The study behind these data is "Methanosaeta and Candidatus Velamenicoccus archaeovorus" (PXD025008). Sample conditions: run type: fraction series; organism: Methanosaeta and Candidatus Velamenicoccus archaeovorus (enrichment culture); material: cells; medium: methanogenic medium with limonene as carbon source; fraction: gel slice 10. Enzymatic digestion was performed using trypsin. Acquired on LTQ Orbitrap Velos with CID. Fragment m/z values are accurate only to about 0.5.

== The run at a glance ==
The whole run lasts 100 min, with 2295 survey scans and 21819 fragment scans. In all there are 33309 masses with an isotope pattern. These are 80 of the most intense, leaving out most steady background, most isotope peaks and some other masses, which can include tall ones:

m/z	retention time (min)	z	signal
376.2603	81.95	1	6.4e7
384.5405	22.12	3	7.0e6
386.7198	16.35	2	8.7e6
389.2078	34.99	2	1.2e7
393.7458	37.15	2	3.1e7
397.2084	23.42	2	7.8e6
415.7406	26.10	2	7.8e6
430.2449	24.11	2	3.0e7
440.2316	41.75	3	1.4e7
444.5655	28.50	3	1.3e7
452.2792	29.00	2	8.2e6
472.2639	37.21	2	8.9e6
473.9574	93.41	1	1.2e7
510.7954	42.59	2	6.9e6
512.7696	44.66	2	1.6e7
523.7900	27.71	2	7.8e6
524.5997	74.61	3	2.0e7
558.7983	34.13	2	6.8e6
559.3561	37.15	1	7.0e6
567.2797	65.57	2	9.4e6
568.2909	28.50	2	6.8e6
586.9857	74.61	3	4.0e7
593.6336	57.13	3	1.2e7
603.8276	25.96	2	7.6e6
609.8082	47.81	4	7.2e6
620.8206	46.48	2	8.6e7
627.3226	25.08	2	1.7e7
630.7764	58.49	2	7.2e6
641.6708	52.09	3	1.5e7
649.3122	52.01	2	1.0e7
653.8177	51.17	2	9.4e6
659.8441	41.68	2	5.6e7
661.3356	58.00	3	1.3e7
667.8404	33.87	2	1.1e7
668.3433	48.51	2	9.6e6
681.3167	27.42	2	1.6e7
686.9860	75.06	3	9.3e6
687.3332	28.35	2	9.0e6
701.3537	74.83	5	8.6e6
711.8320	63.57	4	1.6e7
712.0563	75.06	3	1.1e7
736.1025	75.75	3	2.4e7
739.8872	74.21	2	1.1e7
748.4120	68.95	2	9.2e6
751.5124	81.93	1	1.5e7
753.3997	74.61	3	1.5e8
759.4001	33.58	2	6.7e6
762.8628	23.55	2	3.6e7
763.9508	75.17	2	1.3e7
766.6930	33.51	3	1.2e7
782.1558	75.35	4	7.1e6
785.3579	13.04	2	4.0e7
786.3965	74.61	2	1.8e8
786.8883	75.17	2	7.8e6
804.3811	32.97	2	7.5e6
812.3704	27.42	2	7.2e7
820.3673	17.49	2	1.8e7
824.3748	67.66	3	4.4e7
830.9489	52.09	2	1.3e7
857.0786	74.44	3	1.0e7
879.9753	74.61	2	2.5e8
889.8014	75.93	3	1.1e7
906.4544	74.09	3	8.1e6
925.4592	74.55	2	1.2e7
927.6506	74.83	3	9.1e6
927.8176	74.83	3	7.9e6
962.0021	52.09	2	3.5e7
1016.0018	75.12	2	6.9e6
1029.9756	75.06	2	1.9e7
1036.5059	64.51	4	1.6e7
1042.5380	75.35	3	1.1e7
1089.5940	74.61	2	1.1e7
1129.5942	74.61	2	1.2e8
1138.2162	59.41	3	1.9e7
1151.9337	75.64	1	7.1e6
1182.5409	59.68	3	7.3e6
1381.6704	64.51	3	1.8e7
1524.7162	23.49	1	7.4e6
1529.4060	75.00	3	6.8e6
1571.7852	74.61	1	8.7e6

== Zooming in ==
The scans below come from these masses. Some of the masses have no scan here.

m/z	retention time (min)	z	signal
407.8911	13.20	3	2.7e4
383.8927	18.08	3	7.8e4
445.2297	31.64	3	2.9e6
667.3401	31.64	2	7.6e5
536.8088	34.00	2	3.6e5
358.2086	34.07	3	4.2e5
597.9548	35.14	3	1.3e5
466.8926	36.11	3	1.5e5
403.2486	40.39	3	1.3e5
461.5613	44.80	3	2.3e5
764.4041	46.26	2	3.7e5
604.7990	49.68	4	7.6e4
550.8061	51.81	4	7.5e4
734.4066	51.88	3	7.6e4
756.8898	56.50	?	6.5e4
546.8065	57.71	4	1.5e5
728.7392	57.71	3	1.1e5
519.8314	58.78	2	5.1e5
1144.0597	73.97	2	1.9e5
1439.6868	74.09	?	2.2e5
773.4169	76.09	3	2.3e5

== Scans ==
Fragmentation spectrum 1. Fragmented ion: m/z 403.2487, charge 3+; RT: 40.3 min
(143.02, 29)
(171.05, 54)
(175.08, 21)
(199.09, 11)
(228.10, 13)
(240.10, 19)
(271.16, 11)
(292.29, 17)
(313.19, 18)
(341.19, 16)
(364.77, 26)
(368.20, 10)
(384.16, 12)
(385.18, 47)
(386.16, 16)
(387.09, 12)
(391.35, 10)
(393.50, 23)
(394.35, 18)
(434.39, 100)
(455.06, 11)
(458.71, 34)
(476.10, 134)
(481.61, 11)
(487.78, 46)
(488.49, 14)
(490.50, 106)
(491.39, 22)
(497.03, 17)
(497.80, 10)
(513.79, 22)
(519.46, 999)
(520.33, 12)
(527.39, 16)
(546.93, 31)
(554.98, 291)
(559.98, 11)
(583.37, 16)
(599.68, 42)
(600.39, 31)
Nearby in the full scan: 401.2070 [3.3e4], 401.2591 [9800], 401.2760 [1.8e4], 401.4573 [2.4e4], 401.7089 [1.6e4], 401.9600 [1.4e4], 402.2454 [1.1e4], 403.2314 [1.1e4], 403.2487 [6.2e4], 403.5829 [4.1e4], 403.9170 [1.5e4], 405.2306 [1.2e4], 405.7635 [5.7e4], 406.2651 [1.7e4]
Peak assignments: 143.02 = a2; 171.05 = b2; 175.08 = y1; 434.39 = y7^2; 490.50 = y8^2; 519.46 = y9^2; 554.98 = y10^2
Peptide matches:
  VAGIFHPVVIR: 0.99

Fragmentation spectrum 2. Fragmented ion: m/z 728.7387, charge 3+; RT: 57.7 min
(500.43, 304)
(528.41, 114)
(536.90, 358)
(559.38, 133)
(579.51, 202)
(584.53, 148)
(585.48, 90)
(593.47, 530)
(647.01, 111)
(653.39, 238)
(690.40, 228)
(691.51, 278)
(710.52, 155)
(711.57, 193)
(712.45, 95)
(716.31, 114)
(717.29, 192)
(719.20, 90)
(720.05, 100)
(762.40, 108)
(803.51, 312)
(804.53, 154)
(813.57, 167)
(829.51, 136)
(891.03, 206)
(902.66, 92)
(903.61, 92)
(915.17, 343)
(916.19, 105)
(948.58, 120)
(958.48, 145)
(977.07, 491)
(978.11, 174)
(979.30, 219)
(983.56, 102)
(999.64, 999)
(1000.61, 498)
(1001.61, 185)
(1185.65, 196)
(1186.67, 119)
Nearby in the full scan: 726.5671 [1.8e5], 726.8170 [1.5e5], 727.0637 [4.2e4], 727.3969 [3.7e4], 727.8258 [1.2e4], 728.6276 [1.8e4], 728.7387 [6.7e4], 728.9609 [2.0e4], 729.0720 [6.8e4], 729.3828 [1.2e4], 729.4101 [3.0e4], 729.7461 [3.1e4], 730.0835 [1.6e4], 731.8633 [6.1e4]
Peak assignments: 500.43 = y9^2; 536.90 = b10^2; 559.38 = y5; 584.53 = b11-18^2; 593.47 = b11^2; 653.39 = y18^3; 690.40 = y6; 691.51 = b13^2; 803.51 = y7; 804.53 = y7 M+1; 813.57 = b15^2; 902.66 = y8; 915.17 = y17^2; 979.30 = y18^2; 999.64 = y9; 1000.61 = y9 M+1; 1185.65 = b11; 1186.67 = b11 M+1
Peptide matches:
  NLKGDEATKDIPVIMITGIR: 0.99

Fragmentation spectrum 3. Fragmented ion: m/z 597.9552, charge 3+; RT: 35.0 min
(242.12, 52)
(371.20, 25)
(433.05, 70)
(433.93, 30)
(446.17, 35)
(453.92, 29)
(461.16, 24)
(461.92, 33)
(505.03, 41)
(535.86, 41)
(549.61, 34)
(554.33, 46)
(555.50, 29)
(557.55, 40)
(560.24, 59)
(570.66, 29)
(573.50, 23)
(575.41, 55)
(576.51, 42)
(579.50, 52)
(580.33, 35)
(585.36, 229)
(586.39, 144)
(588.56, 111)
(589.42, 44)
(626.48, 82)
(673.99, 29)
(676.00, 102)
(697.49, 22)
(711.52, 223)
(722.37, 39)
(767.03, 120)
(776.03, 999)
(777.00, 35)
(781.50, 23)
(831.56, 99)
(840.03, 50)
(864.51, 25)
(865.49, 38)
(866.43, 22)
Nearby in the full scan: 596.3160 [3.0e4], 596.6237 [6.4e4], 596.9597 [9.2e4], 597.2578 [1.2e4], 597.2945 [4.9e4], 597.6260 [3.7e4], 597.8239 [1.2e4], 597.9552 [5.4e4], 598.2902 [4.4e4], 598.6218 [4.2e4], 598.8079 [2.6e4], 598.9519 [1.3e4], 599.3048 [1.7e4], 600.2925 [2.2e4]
Peak assignments: 242.12 = b2; 371.20 = b3; 446.17 = y4; 535.86 = b9^2; 575.41 = y5; 626.48 = y10^2; 673.99 = b11^2; 676.00 = y11^2; 711.52 = y12^2; 722.37 = y6; 767.03 = y13-18^2; 776.03 = y13^2; 840.03 = y14^2
Peptide matches:
  LQEAVDREEFEEAAR: 0.99

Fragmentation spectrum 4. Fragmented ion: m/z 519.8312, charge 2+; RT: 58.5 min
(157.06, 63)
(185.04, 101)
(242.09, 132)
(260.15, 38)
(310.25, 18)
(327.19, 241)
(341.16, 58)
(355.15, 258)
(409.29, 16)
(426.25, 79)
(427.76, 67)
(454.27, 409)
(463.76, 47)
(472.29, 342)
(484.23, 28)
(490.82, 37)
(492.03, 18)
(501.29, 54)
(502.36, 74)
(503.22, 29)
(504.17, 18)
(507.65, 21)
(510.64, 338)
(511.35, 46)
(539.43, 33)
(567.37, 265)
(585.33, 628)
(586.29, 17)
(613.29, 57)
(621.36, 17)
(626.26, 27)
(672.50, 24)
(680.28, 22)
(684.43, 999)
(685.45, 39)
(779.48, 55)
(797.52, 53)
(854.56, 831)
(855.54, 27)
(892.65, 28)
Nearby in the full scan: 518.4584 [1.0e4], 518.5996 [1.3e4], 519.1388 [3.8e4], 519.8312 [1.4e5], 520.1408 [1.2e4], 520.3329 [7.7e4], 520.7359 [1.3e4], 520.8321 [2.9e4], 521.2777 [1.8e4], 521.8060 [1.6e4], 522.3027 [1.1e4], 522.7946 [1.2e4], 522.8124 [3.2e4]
Peak assignments: 157.06 = a2; 185.04 = b2; 242.09 = b3; 260.15 = y2; 327.19 = a4; 355.15 = b4; 426.25 = a5; 427.76 = y8^2; 454.27 = b5; 472.29 = y4; 484.23 = y9^2; 510.64 = precursor-18^2; 539.43 = a6; 567.37 = b6; 585.33 = y5; 586.29 = y5 M+1; 684.43 = y6; 685.45 = y6 M+1; 797.52 = y7; 854.56 = y8; 855.54 = y8 M+1; 892.65 = b9
Peptide matches:
  AIGLVIPDLK: 0.99

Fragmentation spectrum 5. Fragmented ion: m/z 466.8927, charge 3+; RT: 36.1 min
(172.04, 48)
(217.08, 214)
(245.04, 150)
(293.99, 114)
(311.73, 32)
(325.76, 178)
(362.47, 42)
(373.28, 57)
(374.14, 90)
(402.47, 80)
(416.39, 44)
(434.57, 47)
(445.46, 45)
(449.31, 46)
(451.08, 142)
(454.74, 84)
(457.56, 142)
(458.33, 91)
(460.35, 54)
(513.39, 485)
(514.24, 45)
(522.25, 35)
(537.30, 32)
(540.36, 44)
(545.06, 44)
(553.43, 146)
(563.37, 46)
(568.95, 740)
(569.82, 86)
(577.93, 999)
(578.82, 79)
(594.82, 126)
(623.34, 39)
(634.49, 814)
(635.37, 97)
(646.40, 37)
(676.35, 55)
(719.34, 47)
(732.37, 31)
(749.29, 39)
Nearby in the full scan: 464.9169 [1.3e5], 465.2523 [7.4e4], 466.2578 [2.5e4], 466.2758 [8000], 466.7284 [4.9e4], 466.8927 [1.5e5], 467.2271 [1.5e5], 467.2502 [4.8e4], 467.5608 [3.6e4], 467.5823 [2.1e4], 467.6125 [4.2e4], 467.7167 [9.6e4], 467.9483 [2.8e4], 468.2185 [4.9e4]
Peak assignments: 217.08 = a2; 245.04 = b2; 293.99 = y2; 325.76 = y5^2; 374.14 = b3; 513.39 = y8^2; 537.30 = y4; 553.43 = b9^2; 568.95 = y9-18^2; 577.93 = y9^2; 634.49 = y10^2; 749.29 = b6
Peptide matches:
  MLEPYDLKDM(ox)K: 0.98

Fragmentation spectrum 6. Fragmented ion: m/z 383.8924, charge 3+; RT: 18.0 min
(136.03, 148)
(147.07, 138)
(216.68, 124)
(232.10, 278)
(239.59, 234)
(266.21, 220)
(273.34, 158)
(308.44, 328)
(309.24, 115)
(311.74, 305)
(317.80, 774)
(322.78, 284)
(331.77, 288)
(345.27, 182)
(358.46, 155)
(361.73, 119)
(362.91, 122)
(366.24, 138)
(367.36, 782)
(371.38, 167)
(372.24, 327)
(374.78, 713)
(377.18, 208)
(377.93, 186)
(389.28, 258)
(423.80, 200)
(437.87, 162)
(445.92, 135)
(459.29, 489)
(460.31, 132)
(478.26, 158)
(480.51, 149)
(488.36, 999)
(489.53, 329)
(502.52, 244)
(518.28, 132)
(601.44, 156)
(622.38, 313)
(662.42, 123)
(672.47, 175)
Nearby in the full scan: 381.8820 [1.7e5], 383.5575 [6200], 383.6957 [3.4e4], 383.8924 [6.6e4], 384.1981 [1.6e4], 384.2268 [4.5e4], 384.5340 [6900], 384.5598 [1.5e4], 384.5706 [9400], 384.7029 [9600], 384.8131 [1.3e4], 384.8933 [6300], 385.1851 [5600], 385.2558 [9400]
Peak assignments: 147.07 = y1; 266.21 = b2; 322.78 = b6-18^2; 331.77 = b6^2; 345.27 = b3-18; 372.24 = b7-18^2 or y3-17; 377.93 = precursor-18^3; 389.28 = y3; 437.87 = b8^2; 478.26 = b4; 488.36 = y4; 489.53 = y4 M+1; 502.52 = b9^2; 601.44 = y5; 662.42 = b6; 672.47 = y6
Peptide matches:
  HKPDALVLEK: 0.99

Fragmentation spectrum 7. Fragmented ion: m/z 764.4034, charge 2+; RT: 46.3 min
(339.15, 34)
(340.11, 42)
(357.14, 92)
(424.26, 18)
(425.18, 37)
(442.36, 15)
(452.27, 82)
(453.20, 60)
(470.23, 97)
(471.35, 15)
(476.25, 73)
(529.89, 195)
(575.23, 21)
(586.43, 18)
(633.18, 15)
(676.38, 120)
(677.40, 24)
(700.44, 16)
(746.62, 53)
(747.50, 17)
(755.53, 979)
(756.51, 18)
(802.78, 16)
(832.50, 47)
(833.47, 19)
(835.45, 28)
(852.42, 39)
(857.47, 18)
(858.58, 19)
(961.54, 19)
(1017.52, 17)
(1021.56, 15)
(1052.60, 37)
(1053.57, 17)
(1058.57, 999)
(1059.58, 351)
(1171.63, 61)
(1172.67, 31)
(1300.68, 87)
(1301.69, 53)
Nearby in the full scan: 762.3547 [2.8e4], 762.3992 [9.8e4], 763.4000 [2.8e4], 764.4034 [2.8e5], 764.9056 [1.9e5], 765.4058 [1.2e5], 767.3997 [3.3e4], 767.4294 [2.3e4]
Peak assignments: 339.15 = b3-18; 340.11 = b3-17; 357.14 = b3; 452.27 = b4-18; 470.23 = b4; 471.35 = b4 M+1; 476.25 = y4; 529.89 = y10^2; 575.23 = y5; 676.38 = y6; 677.40 = y6 M+1; 755.53 = precursor-18^2; 832.50 = y8; 833.47 = y8 M+1; 835.45 = b8-17; 852.42 = b8; 1052.60 = b10; 1053.57 = b10 M+1; 1058.57 = y10; 1059.58 = y10 M+1; 1171.63 = y11; 1172.67 = y11 M+1; 1300.68 = y12; 1301.69 = y12 M+1
Peptide matches:
  QVEIPEGVTVSVDR: 0.99

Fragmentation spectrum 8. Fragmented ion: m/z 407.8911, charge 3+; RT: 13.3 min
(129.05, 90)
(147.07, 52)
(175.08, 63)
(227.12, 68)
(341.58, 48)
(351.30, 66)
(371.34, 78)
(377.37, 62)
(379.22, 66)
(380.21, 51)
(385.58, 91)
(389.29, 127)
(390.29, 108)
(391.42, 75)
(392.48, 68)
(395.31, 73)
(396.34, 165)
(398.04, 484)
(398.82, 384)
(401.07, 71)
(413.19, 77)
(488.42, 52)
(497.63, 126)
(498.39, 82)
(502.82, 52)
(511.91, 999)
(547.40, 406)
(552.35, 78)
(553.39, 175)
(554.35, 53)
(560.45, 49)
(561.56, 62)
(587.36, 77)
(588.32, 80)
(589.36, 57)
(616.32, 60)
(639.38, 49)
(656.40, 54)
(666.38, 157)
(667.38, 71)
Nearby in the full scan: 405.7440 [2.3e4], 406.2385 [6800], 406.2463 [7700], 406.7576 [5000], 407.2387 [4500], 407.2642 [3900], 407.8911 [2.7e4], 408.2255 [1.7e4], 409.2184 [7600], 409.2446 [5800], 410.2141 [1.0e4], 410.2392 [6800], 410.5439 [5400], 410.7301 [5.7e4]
Peak assignments: 227.12 = y2; 396.34 = b8-18^2; 413.19 = y4; 511.91 = y10^2; 547.40 = y11^2
Peptide matches:
  KAPGKDLVGEAH: 0.90

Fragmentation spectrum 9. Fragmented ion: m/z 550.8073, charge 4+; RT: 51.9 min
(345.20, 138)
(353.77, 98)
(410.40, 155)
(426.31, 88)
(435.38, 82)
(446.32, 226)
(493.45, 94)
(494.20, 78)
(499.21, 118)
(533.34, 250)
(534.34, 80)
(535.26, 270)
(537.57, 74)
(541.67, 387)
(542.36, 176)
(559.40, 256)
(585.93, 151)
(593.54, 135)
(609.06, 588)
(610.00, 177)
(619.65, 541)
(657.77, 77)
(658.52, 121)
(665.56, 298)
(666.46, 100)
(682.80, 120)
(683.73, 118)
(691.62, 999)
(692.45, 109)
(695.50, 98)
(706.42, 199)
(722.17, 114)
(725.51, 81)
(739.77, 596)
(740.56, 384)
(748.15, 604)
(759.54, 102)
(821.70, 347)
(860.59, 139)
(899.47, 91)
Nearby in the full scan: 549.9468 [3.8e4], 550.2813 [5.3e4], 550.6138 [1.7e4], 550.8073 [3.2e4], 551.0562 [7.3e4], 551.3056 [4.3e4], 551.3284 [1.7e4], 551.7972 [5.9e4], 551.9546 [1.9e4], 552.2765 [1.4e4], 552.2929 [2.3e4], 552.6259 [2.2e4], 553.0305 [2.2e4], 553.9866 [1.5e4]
Against scan 2, the neutral mass is about 16.01 Da heavier. The peaks in common include scan 2's b11^2, b13^2 and y5. Moved by the same mass, divided by the ion's charge: that scan's b15^2 to 821.70, y6 to 706.42.
Peak assignments: 345.20 = y3; 353.77 = y6^2; 410.40 = y7^2; 446.32 = y4; 559.40 = y5; 585.93 = b16^3; 593.54 = b11^2; 619.65 = b17^3; 691.62 = b13^2; 706.42 = y6; 748.15 = b14^2; 821.70 = b15^2
Peptide matches:
  NLKGDEATKDIPVIM(ox)ITGIR: 0.90

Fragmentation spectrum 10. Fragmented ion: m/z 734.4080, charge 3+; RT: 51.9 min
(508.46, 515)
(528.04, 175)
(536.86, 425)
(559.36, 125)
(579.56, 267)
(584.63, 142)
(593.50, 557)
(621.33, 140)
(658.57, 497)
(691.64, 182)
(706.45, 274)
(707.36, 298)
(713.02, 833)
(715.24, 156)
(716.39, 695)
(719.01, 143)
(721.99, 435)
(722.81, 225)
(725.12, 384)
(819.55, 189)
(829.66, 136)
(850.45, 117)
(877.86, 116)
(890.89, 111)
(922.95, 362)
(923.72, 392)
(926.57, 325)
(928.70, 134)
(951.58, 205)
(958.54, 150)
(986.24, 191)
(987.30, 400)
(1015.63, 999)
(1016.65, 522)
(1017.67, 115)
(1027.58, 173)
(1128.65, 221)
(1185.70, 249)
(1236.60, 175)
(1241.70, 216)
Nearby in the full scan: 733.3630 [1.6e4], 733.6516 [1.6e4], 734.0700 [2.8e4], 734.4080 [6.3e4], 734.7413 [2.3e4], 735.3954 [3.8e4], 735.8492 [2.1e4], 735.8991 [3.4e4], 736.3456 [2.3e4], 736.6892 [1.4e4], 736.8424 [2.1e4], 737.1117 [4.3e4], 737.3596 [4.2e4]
Peak assignments: 508.46 = y9^2; 528.04 = b10-18^2; 536.86 = b10^2; 559.36 = y5; 593.50 = b11^2; 658.57 = y18^3; 691.64 = b13^2; 706.45 = y6; 819.55 = y7; 922.95 = y17^2; 928.70 = b17^2; 987.30 = y18^2; 1015.63 = y9; 1016.65 = y9 M+1; 1128.65 = y10; 1185.70 = b11
Peptide matches:
  NLKGDEATKDIPVIM(ox)ITGIR at M+1: 0.99

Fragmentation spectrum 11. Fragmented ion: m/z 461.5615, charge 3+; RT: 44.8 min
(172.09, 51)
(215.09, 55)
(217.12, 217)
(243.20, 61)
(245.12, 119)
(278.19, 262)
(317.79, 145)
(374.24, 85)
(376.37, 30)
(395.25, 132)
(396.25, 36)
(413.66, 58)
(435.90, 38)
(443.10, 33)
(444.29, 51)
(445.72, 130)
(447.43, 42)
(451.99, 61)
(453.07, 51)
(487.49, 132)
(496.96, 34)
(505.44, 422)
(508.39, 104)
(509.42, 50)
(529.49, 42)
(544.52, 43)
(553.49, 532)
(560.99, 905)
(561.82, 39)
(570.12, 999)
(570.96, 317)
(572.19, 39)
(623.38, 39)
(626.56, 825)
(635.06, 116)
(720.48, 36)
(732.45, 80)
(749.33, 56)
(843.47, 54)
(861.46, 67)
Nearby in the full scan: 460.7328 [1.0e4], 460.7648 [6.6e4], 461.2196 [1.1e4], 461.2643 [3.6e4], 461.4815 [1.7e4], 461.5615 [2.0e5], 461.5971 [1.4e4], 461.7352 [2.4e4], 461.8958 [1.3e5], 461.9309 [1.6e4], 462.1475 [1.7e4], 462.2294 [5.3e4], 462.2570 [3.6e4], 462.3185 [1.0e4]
Relative to scan 5, this peptide measures about 15.99 Da lighter. The peaks in common include that scan's b2, b3 and b9^2. Moved by the same mass, divided by the ion's charge: that scan's y2 to 278.19, y8^2 to 505.44, y9^2 to 570.12, y10^2 to 626.56.
Peak assignments: 217.12 = a2; 245.12 = b2; 278.19 = y2; 317.79 = y5^2 or b5^2; 374.24 = b3; 505.44 = y8^2; 553.49 = b9^2; 560.99 = y9-18^2; 570.12 = y9^2; 626.56 = y10^2; 732.45 = y6-17
Peptide matches:
  MLEPYDLKDMK: 0.99

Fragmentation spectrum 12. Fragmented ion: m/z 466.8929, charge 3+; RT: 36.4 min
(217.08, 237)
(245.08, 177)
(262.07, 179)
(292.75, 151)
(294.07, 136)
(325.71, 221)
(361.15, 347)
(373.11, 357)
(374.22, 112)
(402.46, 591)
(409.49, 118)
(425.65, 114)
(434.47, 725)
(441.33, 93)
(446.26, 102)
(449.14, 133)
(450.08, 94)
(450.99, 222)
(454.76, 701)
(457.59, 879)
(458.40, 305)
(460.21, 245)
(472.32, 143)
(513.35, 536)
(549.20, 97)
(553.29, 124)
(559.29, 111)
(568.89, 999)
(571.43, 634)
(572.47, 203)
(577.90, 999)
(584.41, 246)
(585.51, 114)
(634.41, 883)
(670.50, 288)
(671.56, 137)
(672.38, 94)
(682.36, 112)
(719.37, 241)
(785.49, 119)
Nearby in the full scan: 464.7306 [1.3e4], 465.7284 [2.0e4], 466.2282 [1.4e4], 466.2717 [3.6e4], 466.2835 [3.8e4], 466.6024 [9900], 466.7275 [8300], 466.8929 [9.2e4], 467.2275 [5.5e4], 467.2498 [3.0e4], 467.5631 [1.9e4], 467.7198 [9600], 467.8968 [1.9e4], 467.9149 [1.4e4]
The same precursor as scan 5 and at about the same time. The peaks in common include scan 5's b2, b9^2, y2, y5^2, y8^2 and y9^2.
Peak assignments: 217.08 = a2; 245.08 = b2; 294.07 = y2; 325.71 = y5^2; 513.35 = y8^2; 553.29 = b9^2; 577.90 = y9^2; 634.41 = y10^2 or b5
Peptide matches:
  MLEPYDLKDM(ox)K: 0.98

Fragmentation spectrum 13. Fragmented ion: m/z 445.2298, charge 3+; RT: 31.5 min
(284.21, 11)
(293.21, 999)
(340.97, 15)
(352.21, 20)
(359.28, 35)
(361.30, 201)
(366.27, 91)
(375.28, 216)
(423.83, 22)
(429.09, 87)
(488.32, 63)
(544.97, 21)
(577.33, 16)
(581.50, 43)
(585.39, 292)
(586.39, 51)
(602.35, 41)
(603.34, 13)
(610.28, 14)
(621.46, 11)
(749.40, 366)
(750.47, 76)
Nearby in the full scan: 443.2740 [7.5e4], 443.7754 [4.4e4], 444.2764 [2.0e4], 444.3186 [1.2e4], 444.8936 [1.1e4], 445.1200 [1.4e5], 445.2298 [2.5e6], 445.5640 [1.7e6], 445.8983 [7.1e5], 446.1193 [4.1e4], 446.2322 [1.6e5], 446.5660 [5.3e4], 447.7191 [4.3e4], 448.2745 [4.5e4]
Peak assignments: 359.28 = y3; 366.27 = b7-18^2; 375.28 = b7^2; 423.83 = b8^2; 544.97 = b10^2; 581.50 = y10^2; 585.39 = y5; 586.39 = y5 M+1; 602.35 = b6; 603.34 = b6 M+1; 749.40 = b7; 750.47 = b7 M+1
Peptide matches:
  TAKDEGFPEIAR: 0.99

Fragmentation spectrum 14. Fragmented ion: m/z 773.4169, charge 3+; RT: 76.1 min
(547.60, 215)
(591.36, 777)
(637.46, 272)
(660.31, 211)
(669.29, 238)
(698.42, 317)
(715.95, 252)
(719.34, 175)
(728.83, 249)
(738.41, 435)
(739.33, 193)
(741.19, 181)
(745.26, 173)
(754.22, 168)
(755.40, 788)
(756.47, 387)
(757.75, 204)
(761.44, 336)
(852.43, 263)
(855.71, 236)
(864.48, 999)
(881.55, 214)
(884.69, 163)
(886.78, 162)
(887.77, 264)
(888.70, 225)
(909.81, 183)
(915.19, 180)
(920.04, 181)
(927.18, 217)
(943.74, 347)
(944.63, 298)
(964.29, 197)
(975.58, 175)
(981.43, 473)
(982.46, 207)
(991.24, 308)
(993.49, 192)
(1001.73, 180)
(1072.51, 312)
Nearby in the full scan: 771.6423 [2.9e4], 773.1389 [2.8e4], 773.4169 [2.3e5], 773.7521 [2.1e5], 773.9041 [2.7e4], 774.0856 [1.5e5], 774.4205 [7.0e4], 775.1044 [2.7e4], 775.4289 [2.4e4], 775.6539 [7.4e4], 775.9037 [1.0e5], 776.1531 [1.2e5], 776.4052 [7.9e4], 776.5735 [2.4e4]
Peak assignments: 591.36 = y5; 669.29 = b13^2 or y11^2; 719.34 = y12^2; 738.41 = y6; 739.33 = y6 M+1; 852.43 = y7; 864.48 = b16^2; 881.55 = b9; 981.43 = y8; 991.24 = b19^2; 1072.51 = b20^2
Peptide matches:
  EAVGGQILLTELIENFPGVYR: 0.90

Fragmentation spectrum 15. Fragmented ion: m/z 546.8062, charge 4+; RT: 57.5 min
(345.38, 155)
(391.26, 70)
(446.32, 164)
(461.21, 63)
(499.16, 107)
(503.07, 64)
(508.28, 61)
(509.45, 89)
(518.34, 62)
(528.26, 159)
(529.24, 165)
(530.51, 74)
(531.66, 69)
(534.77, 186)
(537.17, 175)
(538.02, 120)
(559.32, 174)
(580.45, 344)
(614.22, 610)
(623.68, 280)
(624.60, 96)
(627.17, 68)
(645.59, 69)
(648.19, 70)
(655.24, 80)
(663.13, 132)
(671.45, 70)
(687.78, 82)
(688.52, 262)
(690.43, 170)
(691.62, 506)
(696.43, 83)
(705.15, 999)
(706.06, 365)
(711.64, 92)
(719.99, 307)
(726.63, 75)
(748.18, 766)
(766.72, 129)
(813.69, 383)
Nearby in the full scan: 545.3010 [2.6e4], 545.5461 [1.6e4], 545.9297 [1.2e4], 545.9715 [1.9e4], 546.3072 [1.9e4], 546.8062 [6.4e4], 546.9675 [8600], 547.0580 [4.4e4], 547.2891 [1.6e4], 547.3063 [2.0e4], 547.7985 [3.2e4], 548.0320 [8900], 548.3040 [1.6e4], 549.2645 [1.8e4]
The same neutral mass as scan 2, at another charge and at about the same time. The peaks in common include scan 2's b13^2, b15^2, y5 and y6.
Peak assignments: 345.38 = y3; 446.32 = y4; 499.16 = b14^3; 528.26 = b5; 559.32 = y5; 580.45 = b16^3; 614.22 = y11^2 or b17^3; 690.43 = y6; 691.62 = b13^2; 748.18 = b14^2; 813.69 = b15^2
Peptide matches:
  NLKGDEATKDIPVIMITGIR: 0.90

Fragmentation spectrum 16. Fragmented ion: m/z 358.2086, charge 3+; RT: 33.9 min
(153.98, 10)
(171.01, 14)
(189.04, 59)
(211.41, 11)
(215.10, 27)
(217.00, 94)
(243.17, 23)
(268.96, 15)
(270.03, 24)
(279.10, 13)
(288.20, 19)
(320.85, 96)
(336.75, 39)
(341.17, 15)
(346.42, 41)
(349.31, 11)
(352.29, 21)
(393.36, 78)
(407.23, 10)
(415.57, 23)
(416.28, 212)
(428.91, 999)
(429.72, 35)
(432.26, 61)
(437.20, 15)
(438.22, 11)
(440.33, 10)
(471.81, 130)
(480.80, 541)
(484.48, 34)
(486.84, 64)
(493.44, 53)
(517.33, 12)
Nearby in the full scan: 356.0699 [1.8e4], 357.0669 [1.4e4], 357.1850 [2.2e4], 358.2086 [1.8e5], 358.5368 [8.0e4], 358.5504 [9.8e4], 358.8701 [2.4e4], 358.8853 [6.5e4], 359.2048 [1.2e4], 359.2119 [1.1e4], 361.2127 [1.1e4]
Peak assignments: 189.04 = a2; 217.00 = b2; 428.91 = y7^2; 493.44 = y8^2
Peptide matches:
  SEAIRDLIR: 0.99

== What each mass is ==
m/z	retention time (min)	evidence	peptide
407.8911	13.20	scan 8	KAPGKDLVGEAH
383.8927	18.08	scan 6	HKPDALVLEK
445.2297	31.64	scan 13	TAKDEGFPEIAR
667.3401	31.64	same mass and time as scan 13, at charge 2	TAKDEGFPEIAR
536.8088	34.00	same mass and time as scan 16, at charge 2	SEAIRDLIR
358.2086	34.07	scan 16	SEAIRDLIR
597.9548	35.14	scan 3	LQEAVDREEFEEAAR
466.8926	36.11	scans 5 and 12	MLEPYDLKDM(ox)K
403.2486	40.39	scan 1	VAGIFHPVVIR
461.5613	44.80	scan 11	MLEPYDLKDMK
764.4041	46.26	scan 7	QVEIPEGVTVSVDR
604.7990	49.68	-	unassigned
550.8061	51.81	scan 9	NLKGDEATKDIPVIM(ox)ITGIR
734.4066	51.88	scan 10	NLKGDEATKDIPVIM(ox)ITGIR at M+1
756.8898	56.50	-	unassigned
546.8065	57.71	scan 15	NLKGDEATKDIPVIMITGIR
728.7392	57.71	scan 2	NLKGDEATKDIPVIMITGIR
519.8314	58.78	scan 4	AIGLVIPDLK
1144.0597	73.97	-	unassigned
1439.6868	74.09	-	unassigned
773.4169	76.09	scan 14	EAVGGQILLTELIENFPGVYR